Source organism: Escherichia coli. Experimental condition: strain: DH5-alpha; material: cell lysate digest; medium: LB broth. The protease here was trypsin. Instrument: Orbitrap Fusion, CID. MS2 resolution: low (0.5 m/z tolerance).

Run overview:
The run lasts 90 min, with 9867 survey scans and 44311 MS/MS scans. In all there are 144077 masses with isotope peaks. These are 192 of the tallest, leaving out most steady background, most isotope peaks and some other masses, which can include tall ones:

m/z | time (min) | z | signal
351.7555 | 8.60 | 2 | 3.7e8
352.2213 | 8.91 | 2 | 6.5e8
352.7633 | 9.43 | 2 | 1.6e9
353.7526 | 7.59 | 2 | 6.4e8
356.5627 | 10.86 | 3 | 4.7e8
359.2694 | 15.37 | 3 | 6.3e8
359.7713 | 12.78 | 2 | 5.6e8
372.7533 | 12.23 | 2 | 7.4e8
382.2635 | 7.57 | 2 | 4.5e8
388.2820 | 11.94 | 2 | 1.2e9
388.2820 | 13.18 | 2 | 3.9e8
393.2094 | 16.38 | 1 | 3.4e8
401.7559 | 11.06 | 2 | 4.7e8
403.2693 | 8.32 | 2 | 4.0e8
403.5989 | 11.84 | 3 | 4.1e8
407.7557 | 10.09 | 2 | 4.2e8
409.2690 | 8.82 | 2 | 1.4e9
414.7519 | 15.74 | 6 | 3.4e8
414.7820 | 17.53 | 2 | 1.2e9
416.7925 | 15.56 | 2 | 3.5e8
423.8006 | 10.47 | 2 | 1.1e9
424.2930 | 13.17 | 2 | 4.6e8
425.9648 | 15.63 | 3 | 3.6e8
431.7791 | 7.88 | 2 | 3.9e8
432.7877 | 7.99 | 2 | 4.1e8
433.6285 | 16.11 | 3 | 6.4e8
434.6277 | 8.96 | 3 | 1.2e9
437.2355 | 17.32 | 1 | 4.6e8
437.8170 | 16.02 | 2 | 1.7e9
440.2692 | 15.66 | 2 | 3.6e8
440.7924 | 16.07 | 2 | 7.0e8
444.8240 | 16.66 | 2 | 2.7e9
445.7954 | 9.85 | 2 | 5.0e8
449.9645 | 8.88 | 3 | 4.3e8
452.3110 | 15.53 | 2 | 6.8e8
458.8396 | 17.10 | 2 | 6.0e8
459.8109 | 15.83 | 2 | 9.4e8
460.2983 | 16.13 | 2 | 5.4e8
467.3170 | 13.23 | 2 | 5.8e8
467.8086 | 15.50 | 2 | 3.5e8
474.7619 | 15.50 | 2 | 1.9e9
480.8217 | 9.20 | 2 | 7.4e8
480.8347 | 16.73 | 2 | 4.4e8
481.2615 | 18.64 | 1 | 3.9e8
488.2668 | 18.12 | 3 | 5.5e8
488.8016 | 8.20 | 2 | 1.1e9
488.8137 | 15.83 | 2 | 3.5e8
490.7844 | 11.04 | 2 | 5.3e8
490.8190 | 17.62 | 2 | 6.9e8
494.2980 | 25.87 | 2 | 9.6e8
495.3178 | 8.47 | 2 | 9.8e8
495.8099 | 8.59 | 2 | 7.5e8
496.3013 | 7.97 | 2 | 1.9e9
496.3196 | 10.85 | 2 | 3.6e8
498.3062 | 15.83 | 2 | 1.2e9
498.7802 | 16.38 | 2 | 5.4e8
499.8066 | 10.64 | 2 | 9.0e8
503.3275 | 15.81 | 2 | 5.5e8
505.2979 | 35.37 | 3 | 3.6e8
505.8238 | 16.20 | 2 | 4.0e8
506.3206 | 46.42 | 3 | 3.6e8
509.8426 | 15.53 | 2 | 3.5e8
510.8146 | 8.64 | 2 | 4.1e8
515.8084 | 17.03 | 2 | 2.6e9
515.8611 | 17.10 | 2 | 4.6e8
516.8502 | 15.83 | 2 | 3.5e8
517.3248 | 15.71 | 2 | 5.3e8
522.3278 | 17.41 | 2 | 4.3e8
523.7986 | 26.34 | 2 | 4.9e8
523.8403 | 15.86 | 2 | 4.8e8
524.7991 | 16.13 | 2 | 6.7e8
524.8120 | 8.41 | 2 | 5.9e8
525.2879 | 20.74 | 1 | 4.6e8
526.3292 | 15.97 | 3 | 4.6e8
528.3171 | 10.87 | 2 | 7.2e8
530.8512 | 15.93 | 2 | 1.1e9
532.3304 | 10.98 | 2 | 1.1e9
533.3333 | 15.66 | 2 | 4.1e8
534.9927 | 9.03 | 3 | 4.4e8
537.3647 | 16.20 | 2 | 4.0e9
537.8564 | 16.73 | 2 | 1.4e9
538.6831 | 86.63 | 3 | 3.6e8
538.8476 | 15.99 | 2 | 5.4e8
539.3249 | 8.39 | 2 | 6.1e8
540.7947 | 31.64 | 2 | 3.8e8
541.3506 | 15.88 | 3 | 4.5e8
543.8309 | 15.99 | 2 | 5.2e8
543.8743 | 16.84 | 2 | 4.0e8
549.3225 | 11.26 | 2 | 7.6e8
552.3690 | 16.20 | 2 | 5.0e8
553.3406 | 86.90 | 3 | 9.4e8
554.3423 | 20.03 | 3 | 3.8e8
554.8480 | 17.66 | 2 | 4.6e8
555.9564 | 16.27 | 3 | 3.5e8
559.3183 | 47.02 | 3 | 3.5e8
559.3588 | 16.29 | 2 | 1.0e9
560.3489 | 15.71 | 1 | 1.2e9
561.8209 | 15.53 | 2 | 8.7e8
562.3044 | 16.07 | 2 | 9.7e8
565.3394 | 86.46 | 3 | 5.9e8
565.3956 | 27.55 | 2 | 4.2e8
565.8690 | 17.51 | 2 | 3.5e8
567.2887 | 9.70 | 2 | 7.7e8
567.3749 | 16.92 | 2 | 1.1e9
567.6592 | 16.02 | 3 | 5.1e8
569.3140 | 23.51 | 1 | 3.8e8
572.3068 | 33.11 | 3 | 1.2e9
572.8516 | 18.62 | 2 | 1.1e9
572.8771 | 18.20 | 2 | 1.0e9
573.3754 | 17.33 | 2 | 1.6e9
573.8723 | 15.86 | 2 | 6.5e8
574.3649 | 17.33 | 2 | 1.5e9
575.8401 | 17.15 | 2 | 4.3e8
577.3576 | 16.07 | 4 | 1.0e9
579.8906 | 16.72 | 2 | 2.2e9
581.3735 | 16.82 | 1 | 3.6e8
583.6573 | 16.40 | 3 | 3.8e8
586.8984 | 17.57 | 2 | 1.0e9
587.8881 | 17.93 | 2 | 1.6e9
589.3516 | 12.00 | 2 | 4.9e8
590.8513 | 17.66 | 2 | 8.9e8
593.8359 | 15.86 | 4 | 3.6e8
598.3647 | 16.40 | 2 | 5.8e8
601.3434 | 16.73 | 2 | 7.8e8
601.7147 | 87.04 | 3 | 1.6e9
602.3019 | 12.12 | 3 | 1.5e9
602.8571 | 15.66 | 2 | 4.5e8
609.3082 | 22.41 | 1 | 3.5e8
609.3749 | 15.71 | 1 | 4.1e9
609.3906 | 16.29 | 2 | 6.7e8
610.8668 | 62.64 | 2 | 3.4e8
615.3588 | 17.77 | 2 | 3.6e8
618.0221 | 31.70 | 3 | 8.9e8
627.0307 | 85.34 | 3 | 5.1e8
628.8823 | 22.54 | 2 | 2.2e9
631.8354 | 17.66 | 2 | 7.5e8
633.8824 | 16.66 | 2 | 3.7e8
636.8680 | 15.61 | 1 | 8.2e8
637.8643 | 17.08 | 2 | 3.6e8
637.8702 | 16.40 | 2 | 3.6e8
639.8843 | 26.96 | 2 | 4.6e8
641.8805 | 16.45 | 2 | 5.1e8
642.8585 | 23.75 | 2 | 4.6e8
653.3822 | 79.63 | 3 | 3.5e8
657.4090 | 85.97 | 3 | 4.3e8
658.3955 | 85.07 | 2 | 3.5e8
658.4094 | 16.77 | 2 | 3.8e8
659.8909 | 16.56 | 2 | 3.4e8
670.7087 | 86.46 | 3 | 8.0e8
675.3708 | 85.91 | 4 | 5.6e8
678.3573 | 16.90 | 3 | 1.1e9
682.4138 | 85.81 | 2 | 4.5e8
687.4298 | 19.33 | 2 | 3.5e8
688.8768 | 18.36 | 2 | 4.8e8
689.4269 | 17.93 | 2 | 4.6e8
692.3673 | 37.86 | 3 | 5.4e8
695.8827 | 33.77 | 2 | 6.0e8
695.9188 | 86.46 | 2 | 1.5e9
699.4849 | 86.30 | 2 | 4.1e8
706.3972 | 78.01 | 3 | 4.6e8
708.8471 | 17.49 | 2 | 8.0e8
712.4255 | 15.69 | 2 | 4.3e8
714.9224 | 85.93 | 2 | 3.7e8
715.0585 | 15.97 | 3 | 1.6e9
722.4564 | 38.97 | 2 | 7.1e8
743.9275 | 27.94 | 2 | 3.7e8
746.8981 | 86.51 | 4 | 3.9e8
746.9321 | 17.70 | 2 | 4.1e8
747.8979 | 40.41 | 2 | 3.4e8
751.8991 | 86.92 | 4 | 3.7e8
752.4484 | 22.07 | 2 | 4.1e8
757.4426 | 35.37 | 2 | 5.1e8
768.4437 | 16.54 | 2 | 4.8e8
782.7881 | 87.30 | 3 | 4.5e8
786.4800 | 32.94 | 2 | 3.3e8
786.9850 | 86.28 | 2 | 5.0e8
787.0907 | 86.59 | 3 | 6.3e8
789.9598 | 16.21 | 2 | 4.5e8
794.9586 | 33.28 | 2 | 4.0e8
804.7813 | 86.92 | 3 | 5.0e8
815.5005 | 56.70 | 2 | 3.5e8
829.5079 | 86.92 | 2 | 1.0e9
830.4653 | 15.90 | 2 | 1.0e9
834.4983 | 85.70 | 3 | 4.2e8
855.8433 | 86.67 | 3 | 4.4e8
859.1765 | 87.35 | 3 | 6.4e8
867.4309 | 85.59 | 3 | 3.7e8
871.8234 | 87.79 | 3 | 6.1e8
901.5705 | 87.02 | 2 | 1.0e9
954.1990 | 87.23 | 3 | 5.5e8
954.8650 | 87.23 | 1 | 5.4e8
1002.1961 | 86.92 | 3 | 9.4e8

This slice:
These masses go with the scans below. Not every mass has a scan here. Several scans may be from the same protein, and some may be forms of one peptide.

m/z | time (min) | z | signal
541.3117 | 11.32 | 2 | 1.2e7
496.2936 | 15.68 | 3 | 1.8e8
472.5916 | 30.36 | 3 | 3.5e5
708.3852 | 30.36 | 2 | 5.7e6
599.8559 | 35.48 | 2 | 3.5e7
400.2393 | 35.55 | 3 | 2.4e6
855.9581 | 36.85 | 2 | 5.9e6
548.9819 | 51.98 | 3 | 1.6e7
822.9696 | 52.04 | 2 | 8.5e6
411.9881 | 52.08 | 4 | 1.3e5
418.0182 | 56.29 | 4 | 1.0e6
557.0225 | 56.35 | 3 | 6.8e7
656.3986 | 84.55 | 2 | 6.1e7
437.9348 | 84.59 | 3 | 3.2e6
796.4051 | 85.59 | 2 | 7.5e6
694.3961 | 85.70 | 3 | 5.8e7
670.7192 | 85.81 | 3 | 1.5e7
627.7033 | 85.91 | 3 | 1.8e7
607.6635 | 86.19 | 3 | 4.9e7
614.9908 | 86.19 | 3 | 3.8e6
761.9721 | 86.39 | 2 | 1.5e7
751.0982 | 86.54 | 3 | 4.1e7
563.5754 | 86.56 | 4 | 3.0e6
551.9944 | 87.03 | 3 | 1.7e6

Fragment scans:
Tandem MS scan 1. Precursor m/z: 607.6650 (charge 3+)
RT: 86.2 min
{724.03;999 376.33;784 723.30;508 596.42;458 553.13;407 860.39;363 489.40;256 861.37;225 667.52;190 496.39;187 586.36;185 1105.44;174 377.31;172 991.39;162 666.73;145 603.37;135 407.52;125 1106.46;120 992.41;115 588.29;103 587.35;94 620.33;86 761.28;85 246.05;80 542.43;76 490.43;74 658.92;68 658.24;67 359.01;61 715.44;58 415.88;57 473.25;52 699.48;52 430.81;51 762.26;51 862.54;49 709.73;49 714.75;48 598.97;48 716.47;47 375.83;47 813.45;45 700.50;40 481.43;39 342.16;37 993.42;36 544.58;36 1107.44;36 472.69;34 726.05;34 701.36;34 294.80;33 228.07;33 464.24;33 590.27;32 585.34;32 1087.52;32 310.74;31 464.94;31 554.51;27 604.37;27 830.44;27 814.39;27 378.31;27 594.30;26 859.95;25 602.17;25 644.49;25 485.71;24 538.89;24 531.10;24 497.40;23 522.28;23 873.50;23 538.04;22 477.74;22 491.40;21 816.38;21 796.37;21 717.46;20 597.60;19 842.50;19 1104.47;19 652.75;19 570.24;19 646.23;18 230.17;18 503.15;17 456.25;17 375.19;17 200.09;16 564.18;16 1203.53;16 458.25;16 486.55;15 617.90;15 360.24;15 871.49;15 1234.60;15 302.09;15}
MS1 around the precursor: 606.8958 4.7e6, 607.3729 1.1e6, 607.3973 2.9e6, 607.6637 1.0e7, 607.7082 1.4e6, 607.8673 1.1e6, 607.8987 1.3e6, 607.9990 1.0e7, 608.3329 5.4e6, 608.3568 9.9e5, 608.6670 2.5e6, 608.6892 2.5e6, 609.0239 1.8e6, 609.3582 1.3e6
Fragment annotation: 376.33: y1, 723.30: b10²⁺, 553.13: b7²⁺, 860.39: b5, 489.40: y2, 861.37: b5 iso1, 496.39: b6²⁺, 586.36: y3-NH3, 1105.44: b7, 377.31: y1 iso1, 991.39: b6, 666.73: b9²⁺, 603.37: y3, 1106.46: b7 iso1, 992.41: b6 iso1, 588.29: y8²⁺, 587.35: y3-NH3 iso1, 761.28: b4, 490.43: y2 iso1, 415.88: y5²⁺, 699.48: y4-NH3, 430.81: b5²⁺, 762.26: b4 iso1, 481.43: y6²⁺, 585.34: y3-H2O, 604.37: y3 iso1, 830.44: y5, 646.23: b3
Candidate: [TMT6plex]-DWDDVMNLNIK[TMT6plex] (secure)

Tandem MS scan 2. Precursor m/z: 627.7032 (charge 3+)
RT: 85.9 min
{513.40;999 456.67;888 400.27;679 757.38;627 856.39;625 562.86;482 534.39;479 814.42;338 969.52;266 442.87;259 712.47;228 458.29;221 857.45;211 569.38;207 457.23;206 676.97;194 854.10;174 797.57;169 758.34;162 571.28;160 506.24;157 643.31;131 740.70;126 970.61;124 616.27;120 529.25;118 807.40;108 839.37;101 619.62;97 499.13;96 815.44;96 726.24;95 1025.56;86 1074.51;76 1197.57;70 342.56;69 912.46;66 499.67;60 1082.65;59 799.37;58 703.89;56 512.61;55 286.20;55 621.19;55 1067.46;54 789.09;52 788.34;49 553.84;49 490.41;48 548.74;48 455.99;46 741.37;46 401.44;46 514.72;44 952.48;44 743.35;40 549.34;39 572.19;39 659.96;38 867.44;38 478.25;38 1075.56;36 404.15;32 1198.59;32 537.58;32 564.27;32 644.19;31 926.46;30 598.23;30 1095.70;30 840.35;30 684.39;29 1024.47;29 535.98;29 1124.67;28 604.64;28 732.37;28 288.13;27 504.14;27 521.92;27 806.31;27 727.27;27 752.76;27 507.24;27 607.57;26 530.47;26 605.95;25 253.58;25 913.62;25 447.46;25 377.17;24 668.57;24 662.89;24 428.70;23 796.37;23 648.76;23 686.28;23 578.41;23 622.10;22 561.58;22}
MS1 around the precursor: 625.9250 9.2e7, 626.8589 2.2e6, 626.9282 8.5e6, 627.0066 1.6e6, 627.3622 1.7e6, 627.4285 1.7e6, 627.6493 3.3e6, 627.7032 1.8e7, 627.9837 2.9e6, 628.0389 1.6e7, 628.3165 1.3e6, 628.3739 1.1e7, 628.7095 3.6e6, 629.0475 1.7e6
Fragment annotation: 513.40: b7²⁺, 456.67: b6²⁺, 400.27: b5²⁺, 757.38: y7, 856.39: y8, 562.86: b8²⁺, 969.52: y9, 712.47: b11²⁺, 458.29: y4, 857.45: y8 iso1, 676.97: b10²⁺, 854.10: b14²⁺, 797.57: b13²⁺, 758.34: y7 iso1, 571.28: b3, 643.31: y6, 740.70: b12²⁺, 970.61: y9 iso1, 529.25: y5, 619.62: b9²⁺, 1025.56: b7, 1197.57: y11, 912.46: b6, 1082.65: y10, 799.37: b5, 572.19: b3 iso1, 1198.59: y11 iso1, 644.19: y6 iso1, 684.39: b4, 1124.67: b8, 288.13: y2, 913.62: b6 iso1, 377.17: b1, 428.70: y8²⁺
Candidate: [TMT6plex]-FGHIDILVNNAGLIR (secure)

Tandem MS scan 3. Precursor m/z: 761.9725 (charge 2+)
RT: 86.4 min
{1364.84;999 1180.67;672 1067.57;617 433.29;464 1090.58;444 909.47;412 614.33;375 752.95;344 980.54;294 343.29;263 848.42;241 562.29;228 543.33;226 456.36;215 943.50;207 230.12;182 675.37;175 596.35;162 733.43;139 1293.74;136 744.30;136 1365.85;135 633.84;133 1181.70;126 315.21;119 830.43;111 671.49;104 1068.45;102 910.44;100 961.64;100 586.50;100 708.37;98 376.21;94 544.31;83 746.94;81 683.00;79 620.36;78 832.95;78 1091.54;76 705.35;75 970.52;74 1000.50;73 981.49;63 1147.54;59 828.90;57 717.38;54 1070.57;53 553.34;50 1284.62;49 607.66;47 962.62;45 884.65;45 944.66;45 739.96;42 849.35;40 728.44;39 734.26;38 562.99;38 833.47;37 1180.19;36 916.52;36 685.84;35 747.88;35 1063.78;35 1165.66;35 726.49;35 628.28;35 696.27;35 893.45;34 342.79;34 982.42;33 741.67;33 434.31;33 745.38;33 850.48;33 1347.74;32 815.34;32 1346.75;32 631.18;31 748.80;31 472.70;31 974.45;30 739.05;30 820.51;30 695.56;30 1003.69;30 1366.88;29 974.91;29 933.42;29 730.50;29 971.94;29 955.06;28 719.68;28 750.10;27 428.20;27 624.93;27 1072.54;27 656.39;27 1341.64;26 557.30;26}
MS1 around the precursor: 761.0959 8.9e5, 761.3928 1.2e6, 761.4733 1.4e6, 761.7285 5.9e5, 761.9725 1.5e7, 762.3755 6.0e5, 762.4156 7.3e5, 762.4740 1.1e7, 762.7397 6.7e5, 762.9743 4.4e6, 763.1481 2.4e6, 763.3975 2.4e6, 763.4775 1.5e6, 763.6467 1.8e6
Fragment annotation: 1180.67: y9, 1067.57: y8, 433.29: y2, 1090.58: b8, 909.47: y6, 614.33: b4, 752.95: precursor-H2O²⁺, 980.54: y7, 343.29: b1, 848.42: b6, 562.29: y3, 543.33: b3, 456.36: b2, 943.50: b7-H2O, 675.37: y4, 596.35: b4-H2O, 733.43: a5, 1181.70: y9 iso1, 315.21: a1, 830.43: b6-H2O, 1068.45: y8 iso1, 910.44: y6 iso1, 961.64: b7, 376.21: y1, 1091.54: b8 iso1, 981.49: y7 iso1, 1147.54: b9, 962.62: b7 iso1, 944.66: b7-H2O iso1, 849.35: b6 iso1, 434.31: y2 iso1, 820.51: a6, 1072.54: b8-H2O
Candidate: [TMT6plex]-ILSAFSLEGK[TMT6plex] (secure)

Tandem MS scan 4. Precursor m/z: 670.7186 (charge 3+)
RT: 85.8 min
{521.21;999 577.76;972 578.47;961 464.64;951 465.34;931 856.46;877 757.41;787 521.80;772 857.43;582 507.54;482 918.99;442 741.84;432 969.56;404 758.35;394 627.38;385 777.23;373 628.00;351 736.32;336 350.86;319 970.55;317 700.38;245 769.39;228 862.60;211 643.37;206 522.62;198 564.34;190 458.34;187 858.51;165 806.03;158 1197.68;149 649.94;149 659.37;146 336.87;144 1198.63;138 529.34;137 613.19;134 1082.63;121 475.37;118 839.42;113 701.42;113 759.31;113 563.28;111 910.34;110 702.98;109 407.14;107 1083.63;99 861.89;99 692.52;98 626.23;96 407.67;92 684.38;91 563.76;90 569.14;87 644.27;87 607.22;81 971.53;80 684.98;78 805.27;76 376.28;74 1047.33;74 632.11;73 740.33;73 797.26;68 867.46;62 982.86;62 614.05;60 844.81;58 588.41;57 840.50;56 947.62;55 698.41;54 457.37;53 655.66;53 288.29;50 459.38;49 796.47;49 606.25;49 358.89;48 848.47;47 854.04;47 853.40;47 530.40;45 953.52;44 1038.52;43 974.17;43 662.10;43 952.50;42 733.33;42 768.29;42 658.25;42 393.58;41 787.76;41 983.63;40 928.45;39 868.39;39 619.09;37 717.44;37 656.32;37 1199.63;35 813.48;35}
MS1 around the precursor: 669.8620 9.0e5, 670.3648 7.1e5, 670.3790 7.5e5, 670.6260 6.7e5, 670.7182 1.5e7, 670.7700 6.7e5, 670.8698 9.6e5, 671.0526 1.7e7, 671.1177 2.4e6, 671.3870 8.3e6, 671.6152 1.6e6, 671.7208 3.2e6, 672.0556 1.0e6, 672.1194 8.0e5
Against scan 2, the neutral mass is about 129.05 Da heavier. The peaks in common include that scan's y4, y5, y6, y7, y8, y9, y10 and y11. Moved by the same mass, divided by the ion's charge: scan 2's b3 to 700.38 (b4 here), b4 to 813.48 (b5 here), b5 to 928.45 (b6 here), b5²⁺ to 464.64 (b6²⁺ here), b6²⁺ to 521.21 (b7²⁺ here).
Fragment annotation: 521.21: b7²⁺, 577.76: b8²⁺, 464.64: b6²⁺, 856.46: y8, 757.41: y7, 857.43: y8 iso1, 918.99: b15²⁺, 741.84: b11²⁺, 969.56: y9, 758.35: y7 iso1, 627.38: b9²⁺, 777.23: b12²⁺, 350.86: b4²⁺, 970.55: y9 iso1, 700.38: b4, 643.37: y6, 458.34: y4, 1197.68: y11, 1198.63: y11 iso1, 529.34: y5, 1082.63: y10, 839.42: y8-NH3, 701.42: b4 iso1, 563.28: b3, 407.14: b5²⁺, 1083.63: y10 iso1, 861.89: b14²⁺, 684.38: b10²⁺, 644.27: y6 iso1, 840.50: y8-NH3 iso1, 288.29: y2, 459.38: y4 iso1, 530.40: y5 iso1, 952.50: y9-NH3, 928.45: b6, 813.48: b5
Candidate: [TMT6plex]-EFGHIDILVNNAGLIR (secure)

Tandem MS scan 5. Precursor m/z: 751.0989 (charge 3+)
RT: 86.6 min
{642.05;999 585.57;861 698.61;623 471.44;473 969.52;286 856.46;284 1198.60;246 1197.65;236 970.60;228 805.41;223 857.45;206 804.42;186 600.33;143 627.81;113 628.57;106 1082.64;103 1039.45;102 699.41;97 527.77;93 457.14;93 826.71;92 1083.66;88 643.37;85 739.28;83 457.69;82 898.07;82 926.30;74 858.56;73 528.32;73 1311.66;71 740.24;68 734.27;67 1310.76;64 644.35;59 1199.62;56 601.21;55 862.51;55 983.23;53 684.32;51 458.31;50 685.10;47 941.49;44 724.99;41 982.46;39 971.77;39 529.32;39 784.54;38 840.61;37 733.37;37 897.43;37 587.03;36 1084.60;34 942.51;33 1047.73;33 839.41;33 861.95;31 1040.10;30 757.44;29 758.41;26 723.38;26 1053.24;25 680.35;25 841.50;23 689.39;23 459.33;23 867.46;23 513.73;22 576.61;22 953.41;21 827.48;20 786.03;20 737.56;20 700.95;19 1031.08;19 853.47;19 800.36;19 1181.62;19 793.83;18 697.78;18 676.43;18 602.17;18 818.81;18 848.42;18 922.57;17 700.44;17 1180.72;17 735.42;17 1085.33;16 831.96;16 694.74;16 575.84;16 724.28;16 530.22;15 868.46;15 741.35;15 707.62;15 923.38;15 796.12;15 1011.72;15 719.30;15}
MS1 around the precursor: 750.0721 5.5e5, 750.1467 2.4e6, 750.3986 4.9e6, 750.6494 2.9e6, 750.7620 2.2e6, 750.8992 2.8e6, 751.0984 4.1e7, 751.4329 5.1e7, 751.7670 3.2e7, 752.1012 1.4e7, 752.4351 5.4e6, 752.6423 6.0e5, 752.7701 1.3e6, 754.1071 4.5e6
Relative to scan 4, the neutral mass is about 241.14 Da heavier. Shared peaks include that scan's y6, y7, y8, y9, y10 and y11. Shifted by that mass, divided by the ion's charge: scan 4's b3 to 804.42 (b6 here), b4 to 941.49 (b7 here), b5²⁺ to 527.77 (b8²⁺ here), b6²⁺ to 585.57 (b9²⁺ here), b7²⁺ to 642.05 (b10²⁺ here).
Fragment annotation: 642.05: b10²⁺, 585.57: b9²⁺, 698.61: b11²⁺, 471.44: b7²⁺ or b3, 969.52: y9, 856.46: y8, 1197.65: y11, 805.41: b13²⁺, 804.42: b6, 600.33: b4, 1082.64: y10, 1039.45: b18²⁺, 527.77: b8²⁺, 826.71: y15²⁺, 1083.66: y10 iso1, 643.37: y6, 1310.76: y12, 601.21: b4 iso1, 941.49: b7, 897.43: b15²⁺, 942.51: b7 iso1, 839.41: y8-NH3, 861.95: b14²⁺, 757.44: y7
Candidate: [TMT6plex]-AVAEFGHIDILVNNAGLIR (secure)

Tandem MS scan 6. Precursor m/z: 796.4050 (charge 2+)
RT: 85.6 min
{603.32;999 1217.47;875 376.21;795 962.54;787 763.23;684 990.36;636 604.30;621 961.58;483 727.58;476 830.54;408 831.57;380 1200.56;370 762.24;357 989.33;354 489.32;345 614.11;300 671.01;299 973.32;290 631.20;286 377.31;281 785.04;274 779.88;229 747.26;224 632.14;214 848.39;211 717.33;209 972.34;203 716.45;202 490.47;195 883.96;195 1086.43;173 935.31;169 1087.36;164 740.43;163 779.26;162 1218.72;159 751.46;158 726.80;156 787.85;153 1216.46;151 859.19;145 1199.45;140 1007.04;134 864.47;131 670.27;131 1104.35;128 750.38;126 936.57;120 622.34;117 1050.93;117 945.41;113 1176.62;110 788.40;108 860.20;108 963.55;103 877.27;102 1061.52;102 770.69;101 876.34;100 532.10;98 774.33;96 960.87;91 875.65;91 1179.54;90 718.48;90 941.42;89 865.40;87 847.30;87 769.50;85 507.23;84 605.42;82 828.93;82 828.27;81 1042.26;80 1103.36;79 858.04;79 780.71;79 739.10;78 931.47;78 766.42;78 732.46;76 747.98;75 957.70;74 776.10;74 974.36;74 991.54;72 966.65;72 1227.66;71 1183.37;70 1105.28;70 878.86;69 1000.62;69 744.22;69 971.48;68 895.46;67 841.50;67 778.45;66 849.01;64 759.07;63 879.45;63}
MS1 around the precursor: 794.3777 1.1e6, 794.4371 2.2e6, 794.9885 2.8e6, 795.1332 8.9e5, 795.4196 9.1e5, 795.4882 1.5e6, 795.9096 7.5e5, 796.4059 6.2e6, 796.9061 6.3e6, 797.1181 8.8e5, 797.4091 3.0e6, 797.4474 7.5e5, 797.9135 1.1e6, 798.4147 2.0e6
Compared with scan 1, the neutral mass is about 229.18 Da lighter. Shared peaks include scan 1's y1, y2, y3 and y5. Shifted by that mass: that scan's b4 to 532.10, b5 to 631.20, b6 to 762.24, b7 to 876.34.
Fragment annotation: 603.32: y3, 376.21: y1, 961.58: y6, 830.54: y5, 762.24: b6, 989.33: b8, 489.32: y2, 631.20: b5, 377.31: y1 iso1, 972.34: b8-NH3, 716.45: y4, 1086.43: b9-NH3, 1216.46: b10, 1199.45: b10-NH3, 876.34: b7, 532.10: b4, 1103.36: b9, 739.10: y10²⁺, 744.22: b6-H2O, 971.48: b8-H2O
Candidate: DWDDVMNLNIK[TMT6plex] (secure)

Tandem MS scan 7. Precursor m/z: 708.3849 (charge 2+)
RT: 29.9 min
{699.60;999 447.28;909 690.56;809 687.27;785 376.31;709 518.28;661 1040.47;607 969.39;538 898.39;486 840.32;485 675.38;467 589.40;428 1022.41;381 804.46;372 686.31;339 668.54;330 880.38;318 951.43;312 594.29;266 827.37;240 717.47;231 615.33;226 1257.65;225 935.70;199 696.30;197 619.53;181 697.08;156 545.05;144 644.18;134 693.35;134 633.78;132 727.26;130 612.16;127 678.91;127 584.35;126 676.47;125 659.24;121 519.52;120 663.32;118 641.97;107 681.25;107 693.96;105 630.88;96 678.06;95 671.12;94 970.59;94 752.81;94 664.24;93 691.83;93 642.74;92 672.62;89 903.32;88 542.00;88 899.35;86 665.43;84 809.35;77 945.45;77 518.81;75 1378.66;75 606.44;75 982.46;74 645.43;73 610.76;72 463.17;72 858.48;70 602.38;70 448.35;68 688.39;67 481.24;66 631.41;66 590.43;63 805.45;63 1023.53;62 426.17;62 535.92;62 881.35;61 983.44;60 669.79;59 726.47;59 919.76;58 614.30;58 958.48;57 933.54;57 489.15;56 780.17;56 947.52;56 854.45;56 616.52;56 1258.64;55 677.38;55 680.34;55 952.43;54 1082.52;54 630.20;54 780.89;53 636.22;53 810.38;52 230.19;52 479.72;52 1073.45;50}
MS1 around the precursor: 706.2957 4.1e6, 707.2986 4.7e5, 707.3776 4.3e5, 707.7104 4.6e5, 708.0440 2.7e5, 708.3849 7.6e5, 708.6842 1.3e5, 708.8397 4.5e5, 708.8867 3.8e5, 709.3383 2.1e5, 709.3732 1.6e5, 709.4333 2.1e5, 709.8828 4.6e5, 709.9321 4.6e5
Fragment annotation: 699.60: precursor-H2O²⁺, 447.28: y2, 376.31: y1, 518.28: y3, 1040.47: b10, 969.39: b9, 898.39: b8, 589.40: y4, 1022.41: b10-H2O, 804.46: y6, 880.38: b8-H2O, 951.43: b9-H2O, 594.29: b5-H2O, 827.37: b7, 717.47: y5, 615.33: y9²⁺, 612.16: b5, 681.25: b6-H2O, 542.00: y8²⁺, 899.35: b8 iso1, 809.35: b7-H2O, 463.17: b4-H2O, 448.35: y2 iso1, 481.24: b4, 590.43: y4 iso1, 805.45: y6 iso1, 1082.52: y8
Candidate: SVFFMSQAAAK[TMT6plex] (secure)

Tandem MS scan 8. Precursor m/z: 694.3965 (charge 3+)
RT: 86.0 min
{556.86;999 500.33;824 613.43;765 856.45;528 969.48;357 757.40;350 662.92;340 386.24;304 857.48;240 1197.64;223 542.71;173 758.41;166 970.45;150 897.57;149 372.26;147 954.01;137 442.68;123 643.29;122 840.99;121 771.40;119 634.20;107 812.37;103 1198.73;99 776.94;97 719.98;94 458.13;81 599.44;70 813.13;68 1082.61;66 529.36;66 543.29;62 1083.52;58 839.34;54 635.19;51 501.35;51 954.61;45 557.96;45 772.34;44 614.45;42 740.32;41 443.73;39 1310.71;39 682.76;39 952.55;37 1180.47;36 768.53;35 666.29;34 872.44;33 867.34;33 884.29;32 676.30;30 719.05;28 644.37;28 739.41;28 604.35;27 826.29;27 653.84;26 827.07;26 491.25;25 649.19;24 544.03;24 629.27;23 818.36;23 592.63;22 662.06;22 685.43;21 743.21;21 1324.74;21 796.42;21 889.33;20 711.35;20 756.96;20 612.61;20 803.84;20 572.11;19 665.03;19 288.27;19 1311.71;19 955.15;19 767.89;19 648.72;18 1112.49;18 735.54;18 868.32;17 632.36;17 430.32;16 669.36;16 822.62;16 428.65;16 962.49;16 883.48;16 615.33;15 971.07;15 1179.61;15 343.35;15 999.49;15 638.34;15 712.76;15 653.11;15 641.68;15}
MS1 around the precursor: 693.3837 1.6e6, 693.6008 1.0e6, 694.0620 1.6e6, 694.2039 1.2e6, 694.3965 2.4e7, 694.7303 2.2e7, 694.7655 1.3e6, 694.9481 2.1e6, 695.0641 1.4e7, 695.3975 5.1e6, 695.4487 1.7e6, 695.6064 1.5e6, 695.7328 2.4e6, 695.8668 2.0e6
Relative to scan 4, this peptide measures about 71.03 Da heavier. The peaks in common include that scan's y4, y5, y6, y7, y8, y9, y10 and y11. Shifted by that mass, divided by the ion's charge: that scan's b3 to 634.20 (b4 here), b4 to 771.40 (b5 here), b4²⁺ to 386.24 (b5²⁺ here), b5²⁺ to 442.68 (b6²⁺ here), b6²⁺ to 500.33 (b7²⁺ here).
Fragment annotation: 556.86: b8²⁺, 500.33: b7²⁺, 613.43: b9²⁺, 856.45: y8, 969.48: y9, 757.40: y7, 662.92: b10²⁺, 386.24: b5²⁺, 857.48: y8 iso1, 1197.64: y11, 758.41: y7 iso1, 970.45: y9 iso1, 897.57: b15²⁺, 954.01: b16²⁺, 442.68: b6²⁺, 643.29: y6, 840.99: b14²⁺, 771.40: b5, 634.20: b4, 812.37: b13²⁺, 1198.73: y11 iso1, 776.94: b12²⁺, 719.98: b11²⁺, 458.13: y4, 599.44: y11²⁺, 1082.61: y10, 529.36: y5, 635.19: b4 iso1, 772.34: b5 iso1, 740.32: y7-NH3, 1310.71: y12, 952.55: y9-NH3, 644.37: y6 iso1, 739.41: y7-H2O, 653.84: b10-H2O²⁺, 1324.74: b10, 1311.71: y12 iso1
Candidate: [TMT6plex]-AEFGHIDILVNNAGLIR (secure)

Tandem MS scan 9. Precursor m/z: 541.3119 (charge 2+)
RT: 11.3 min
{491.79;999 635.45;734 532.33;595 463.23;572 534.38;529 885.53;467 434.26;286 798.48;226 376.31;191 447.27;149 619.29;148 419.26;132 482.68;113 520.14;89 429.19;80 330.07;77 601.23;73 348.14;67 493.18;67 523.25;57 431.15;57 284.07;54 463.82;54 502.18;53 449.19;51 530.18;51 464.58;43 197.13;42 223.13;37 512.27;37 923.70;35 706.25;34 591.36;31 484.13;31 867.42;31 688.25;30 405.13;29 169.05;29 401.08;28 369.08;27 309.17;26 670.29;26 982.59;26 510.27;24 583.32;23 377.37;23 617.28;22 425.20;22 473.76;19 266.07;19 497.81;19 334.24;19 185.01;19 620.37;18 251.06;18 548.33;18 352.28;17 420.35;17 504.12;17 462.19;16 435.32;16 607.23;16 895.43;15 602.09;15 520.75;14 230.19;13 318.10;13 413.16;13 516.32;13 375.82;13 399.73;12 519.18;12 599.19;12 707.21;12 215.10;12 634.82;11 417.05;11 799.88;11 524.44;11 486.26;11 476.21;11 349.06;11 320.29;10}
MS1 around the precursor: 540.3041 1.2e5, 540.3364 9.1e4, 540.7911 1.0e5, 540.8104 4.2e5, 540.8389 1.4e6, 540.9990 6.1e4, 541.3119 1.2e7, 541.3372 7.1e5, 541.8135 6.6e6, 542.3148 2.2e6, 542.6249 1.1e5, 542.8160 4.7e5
Fragment annotation: 491.79: y7²⁺, 635.45: y4, 532.33: precursor-H2O²⁺, 463.23: y2, 534.38: y3, 885.53: y6, 434.26: y6-H2O²⁺, 798.48: y5, 376.31: y1, 447.27: b4, 619.29: b6, 419.26: a4, 429.19: b4-H2O, 601.23: b6-H2O, 284.07: b3, 197.13: b2, 706.25: b7, 591.36: a6, 867.42: y6-H2O, 982.59: y7, 377.37: y1 iso1, 620.37: b6 iso1, 602.09: b6-H2O iso1, 707.21: b7 iso1
Candidate: VPSYTASK[TMT6plex] (secure)

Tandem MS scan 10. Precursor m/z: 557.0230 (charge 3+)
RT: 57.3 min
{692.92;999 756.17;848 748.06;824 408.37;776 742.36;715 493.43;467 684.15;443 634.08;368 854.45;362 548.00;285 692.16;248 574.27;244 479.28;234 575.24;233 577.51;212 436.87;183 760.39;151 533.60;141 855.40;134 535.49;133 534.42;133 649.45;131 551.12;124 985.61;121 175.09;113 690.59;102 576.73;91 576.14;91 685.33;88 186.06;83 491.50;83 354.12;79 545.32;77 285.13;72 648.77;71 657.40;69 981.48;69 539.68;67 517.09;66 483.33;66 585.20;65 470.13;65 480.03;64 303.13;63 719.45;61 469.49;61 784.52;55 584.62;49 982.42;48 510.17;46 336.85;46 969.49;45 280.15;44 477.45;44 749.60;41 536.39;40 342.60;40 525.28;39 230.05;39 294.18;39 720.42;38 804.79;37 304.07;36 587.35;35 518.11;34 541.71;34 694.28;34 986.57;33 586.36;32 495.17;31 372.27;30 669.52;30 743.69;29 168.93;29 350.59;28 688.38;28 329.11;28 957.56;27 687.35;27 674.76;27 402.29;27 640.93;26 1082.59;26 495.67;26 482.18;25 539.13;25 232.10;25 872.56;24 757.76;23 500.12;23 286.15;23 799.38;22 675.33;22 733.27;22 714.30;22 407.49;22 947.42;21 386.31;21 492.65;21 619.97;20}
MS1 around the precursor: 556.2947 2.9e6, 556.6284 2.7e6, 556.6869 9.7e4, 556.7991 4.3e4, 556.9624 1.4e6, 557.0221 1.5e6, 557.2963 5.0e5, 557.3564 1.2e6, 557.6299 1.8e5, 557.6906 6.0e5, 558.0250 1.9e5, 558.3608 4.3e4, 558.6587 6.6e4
Fragment annotation: 748.06: b10²⁺, 408.37: b3²⁺, 493.43: b5²⁺, 684.15: y6, 634.08: b8²⁺, 854.45: y8, 577.51: b7²⁺, 436.87: b4²⁺, 855.40: y8 iso1, 551.12: precursor-H2O³⁺, 985.61: b5, 175.09: y1, 690.59: b9²⁺, 685.33: y6 iso1, 969.49: y9, 986.57: b5 iso1, 872.56: b4
Candidate: [TMT6plex]-K[TMT6plex]IDGIPALLDR (secure)

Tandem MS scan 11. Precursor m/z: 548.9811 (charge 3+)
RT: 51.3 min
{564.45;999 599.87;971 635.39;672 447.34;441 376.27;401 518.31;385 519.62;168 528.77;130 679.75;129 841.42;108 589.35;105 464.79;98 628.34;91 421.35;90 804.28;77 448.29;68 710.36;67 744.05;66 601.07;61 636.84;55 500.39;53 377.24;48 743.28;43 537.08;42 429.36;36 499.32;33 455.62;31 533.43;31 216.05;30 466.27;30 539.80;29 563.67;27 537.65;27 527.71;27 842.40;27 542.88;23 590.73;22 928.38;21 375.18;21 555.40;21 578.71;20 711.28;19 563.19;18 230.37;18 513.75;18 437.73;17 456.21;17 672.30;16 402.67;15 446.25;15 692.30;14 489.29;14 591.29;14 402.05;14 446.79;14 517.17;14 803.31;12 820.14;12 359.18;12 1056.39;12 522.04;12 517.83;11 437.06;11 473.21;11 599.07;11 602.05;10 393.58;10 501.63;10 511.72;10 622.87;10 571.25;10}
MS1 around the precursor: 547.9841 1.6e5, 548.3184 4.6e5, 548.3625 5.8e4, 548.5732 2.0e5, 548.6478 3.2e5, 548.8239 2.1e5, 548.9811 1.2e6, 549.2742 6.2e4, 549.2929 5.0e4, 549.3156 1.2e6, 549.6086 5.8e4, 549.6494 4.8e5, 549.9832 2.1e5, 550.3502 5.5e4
Against scan 7, this peptide measures about 229.17 Da heavier. Recurring here: that scan's y1, y2, y3 and y4. Shifted by that mass: that scan's b4 to 710.36, b5 to 841.42.
Fragment annotation: 564.45: b8²⁺, 599.87: b9²⁺, 635.39: b10²⁺, 447.34: y2, 376.27: y1, 518.31: y3, 519.62: b7-H2O²⁺, 528.77: b7²⁺, 841.42: b5, 589.35: y4, 464.79: b6²⁺, 421.35: b5²⁺, 448.29: y2 iso1, 710.36: b4, 500.39: y3-H2O, 377.24: y1 iso1, 429.36: y2-H2O, 842.40: b5 iso1, 590.73: b9-H2O²⁺, 928.38: b6, 555.40: b8-H2O²⁺, 711.28: b4 iso1
Candidate: [TMT6plex]-SVFFMSQAAAK[TMT6plex] (secure)

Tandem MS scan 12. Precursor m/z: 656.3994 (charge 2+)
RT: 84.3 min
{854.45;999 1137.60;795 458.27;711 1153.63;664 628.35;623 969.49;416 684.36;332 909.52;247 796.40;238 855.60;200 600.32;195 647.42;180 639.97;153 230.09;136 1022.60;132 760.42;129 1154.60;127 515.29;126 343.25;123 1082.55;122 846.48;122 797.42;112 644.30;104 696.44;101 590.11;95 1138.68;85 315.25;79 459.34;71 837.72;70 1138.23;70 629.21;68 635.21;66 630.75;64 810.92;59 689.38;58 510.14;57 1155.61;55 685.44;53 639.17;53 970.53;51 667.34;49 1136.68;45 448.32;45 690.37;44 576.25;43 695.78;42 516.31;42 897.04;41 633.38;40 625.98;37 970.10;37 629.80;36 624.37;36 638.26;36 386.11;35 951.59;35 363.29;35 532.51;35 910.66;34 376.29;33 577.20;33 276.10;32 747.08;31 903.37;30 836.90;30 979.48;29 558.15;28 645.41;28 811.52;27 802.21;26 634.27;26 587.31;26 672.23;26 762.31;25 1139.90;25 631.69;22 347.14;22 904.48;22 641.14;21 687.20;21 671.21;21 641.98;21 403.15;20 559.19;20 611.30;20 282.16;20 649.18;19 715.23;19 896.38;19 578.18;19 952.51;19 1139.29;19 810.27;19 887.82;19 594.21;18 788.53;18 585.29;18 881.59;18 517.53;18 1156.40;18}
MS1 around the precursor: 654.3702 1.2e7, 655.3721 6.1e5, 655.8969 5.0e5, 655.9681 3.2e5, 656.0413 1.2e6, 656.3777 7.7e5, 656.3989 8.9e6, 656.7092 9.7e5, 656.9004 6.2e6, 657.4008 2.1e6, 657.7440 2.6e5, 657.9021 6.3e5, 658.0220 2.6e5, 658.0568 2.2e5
Relative to scan 10, the neutral mass is about 357.26 Da lighter. Recurring here: that scan's y6, y8 and y9. Moved by the same mass: scan 10's b4 to 515.29 (b3 here), b5 to 628.35 (b4 here).
Fragment annotation: 854.45: y8, 1137.60: b9, 458.27: b2, 628.35: b4, 969.49: y9, 684.36: y6, 909.52: b7, 796.40: b6, 855.60: y8 iso1, 600.32: a4, 647.42: precursor-H2O²⁺, 1022.60: b8, 515.29: b3, 343.25: b1, 797.42: y7, 315.25: a1, 459.34: b2 iso1, 629.21: b4 iso1, 685.44: y6 iso1, 667.34: y6-NH3, 516.31: y4, 386.11: y3-NH3, 910.66: b7 iso1, 587.31: y5, 403.15: y3
Candidate: [TMT6plex]-IDGIPALLDR (secure)

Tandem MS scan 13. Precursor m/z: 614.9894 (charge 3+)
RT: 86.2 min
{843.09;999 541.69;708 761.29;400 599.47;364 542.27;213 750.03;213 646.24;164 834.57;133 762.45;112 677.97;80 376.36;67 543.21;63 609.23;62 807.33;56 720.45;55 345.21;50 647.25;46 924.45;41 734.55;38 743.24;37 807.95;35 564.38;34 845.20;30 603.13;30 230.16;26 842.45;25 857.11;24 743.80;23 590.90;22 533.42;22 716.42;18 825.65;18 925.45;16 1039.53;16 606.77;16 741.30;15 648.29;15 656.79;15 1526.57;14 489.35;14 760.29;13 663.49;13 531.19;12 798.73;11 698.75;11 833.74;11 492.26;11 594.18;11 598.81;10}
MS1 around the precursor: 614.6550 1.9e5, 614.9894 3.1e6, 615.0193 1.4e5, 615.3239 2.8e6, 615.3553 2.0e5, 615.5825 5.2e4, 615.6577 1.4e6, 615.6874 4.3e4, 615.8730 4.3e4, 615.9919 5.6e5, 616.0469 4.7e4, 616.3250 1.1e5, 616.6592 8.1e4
Fragment annotation: -
Candidate: no confident match

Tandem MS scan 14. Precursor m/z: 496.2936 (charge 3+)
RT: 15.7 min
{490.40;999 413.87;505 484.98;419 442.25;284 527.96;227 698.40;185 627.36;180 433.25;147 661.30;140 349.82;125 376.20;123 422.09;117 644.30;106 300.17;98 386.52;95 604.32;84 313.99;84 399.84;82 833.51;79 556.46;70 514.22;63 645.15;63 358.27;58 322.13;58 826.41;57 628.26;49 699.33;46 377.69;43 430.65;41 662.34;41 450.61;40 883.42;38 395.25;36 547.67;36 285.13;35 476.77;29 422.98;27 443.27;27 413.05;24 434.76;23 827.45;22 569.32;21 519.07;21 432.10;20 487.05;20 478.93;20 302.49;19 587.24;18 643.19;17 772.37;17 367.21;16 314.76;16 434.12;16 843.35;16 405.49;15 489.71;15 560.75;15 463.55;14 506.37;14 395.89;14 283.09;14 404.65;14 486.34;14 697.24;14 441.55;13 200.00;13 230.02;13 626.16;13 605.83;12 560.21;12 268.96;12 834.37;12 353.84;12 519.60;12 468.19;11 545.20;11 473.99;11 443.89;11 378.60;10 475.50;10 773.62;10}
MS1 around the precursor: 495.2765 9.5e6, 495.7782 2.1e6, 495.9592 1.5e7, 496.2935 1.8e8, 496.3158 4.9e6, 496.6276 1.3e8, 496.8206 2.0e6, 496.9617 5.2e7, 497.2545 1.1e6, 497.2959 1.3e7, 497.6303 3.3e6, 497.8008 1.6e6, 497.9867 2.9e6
Fragment annotation: 413.87: b5²⁺, 442.25: b6²⁺, 527.96: b8²⁺, 698.40: b4, 627.36: b3, 433.25: y2, 661.30: y5, 349.82: b4²⁺, 376.20: y1, 644.30: y5-NH3, 604.32: y4, 556.46: b9²⁺, 514.22: b2, 358.27: y1-H2O, 826.41: b5, 628.26: b3 iso1, 699.33: b4 iso1, 430.65: y7²⁺, 662.34: y5 iso1, 883.42: b6, 395.25: y6²⁺, 827.45: b5 iso1, 434.12: y2 iso1
Candidate: [TMT6plex]-HFIAQGNGGK[TMT6plex] (secure)

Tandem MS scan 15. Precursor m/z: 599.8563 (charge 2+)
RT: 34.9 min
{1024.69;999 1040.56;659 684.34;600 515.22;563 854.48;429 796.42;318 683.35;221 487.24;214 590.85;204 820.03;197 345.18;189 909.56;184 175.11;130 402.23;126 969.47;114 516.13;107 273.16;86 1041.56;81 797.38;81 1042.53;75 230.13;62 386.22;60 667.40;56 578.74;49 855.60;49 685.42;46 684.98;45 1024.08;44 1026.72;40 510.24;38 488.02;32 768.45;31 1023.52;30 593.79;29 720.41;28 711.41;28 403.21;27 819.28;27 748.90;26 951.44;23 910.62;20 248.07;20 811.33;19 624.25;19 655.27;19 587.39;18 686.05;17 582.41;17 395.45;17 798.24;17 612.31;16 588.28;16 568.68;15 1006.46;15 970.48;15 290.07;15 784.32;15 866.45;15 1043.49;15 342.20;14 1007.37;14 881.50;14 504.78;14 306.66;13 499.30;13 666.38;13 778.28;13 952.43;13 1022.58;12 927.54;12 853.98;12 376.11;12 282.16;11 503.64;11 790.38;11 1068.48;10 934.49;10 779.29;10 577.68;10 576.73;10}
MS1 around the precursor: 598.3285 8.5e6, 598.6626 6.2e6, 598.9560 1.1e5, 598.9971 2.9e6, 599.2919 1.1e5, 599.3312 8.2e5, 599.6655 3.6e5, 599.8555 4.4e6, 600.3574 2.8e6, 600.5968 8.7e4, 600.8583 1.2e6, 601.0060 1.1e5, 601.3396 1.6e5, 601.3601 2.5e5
Compared with scan 12, this peptide measures about 113.09 Da lighter. The peaks in common include that scan's y3, y6 and y8. Moved by the same mass: scan 12's b2 to 345.18 (b1 here), b3 to 402.23 (b2 here), b4 to 515.22 (b3 here), b6 to 683.35 (b5 here), b7 to 796.42 (b6 here).
Fragment annotation: 1024.69: b8, 684.34: y6, 515.22: b3, 854.48: y8, 796.42: b6, 683.35: b5, 487.24: a3, 590.85: precursor-H2O²⁺, 345.18: b1, 909.56: b7, 175.11: y1, 402.23: b2, 516.13: b3 iso1, 273.16: y2-NH3, 386.22: y3-NH3, 667.40: y6-NH3, 855.60: y8 iso1, 768.45: a6, 403.21: y3, 910.62: b7 iso1
Candidate: [TMT6plex]-DGIPALLDR (secure)

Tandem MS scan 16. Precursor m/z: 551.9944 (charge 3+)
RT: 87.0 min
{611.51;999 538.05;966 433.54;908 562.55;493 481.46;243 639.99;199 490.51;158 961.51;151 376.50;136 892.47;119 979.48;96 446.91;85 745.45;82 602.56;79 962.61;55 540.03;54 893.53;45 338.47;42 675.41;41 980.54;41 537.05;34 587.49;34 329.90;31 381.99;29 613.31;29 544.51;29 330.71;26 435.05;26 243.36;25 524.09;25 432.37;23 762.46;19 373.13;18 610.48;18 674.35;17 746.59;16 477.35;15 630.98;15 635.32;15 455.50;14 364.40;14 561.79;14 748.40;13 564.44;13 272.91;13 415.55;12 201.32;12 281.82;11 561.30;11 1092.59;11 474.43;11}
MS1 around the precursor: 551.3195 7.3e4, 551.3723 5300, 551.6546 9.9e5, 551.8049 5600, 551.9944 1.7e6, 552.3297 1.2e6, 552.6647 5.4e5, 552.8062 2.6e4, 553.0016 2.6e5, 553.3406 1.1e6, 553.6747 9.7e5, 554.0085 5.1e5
Compared with scan 3, this peptide measures about 131.03 Da heavier. Recurring here: scan 3's y1, y2, y3 and y4. Moved by the same mass: scan 3's b2 to 587.49 (b3 here), b4 to 745.45 (b5 here), b6 to 979.48 (b7 here), b7 to 1092.59 (b8 here).
Fragment annotation: 611.51: b9²⁺, 538.05: b8-H2O²⁺, 433.54: y2, 562.55: y3, 481.46: b7-H2O²⁺, 639.99: b10²⁺, 490.51: b7²⁺, 961.51: b7-H2O, 376.50: y1, 892.47: b6, 979.48: b7, 446.91: b6²⁺, 745.45: b5, 602.56: b9-H2O²⁺, 962.61: b7-H2O iso1, 893.53: b6 iso1, 338.47: y4²⁺, 675.41: y4, 587.49: b3, 381.99: y5²⁺, 762.46: y5, 746.59: b5 iso1, 1092.59: b8
Candidate: [TMT6plex]-MILSAFSLEGK[TMT6plex] (secure)

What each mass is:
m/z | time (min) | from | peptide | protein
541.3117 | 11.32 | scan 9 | VPSYTASK[TMT6plex] | kduD
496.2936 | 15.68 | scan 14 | [TMT6plex]-HFIAQGNGGK[TMT6plex] | kduD
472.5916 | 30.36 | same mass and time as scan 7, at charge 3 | SVFFMSQAAAK[TMT6plex] | kduD
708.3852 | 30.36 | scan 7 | SVFFMSQAAAK[TMT6plex] | kduD
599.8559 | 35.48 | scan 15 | [TMT6plex]-DGIPALLDR | kduD
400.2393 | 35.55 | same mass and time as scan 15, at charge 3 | [TMT6plex]-DGIPALLDR | kduD
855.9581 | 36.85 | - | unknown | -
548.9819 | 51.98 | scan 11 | [TMT6plex]-SVFFMSQAAAK[TMT6plex] | kduD
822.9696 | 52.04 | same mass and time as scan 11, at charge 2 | [TMT6plex]-SVFFMSQAAAK[TMT6plex] | kduD
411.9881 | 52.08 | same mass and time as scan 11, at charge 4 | [TMT6plex]-SVFFMSQAAAK[TMT6plex] | kduD
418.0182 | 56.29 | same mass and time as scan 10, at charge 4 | [TMT6plex]-K[TMT6plex]IDGIPALLDR | kduD
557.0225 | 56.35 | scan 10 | [TMT6plex]-K[TMT6plex]IDGIPALLDR | kduD
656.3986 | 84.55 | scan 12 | [TMT6plex]-IDGIPALLDR | kduD
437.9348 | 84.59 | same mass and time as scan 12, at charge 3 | [TMT6plex]-IDGIPALLDR | kduD
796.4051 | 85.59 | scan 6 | DWDDVMNLNIK[TMT6plex] | kduD
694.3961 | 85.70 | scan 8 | [TMT6plex]-AEFGHIDILVNNAGLIR | kduD
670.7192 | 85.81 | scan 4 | [TMT6plex]-EFGHIDILVNNAGLIR | kduD
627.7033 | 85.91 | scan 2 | [TMT6plex]-FGHIDILVNNAGLIR | kduD
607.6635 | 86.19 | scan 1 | [TMT6plex]-DWDDVMNLNIK[TMT6plex] | kduD
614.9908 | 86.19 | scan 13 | unknown | -
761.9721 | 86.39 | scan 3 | [TMT6plex]-ILSAFSLEGK[TMT6plex] | kduD
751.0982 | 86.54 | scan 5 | [TMT6plex]-AVAEFGHIDILVNNAGLIR | kduD
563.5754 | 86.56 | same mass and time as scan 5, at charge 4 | [TMT6plex]-AVAEFGHIDILVNNAGLIR | kduD
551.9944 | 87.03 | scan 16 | [TMT6plex]-MILSAFSLEGK[TMT6plex] | kduD

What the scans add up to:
- Scans 1, 2, 3, 4, 5, 6, 7, 8, 9, 10, 11, 12, 14, 15 and 16: 13 peptides of 2-dehydro-3-deoxy-D-gluconate 5-dehydrogenase (kduD, P37769). These scans cover residues 1-11, 68-97, 108-139 and 155-162 of its 253 residues.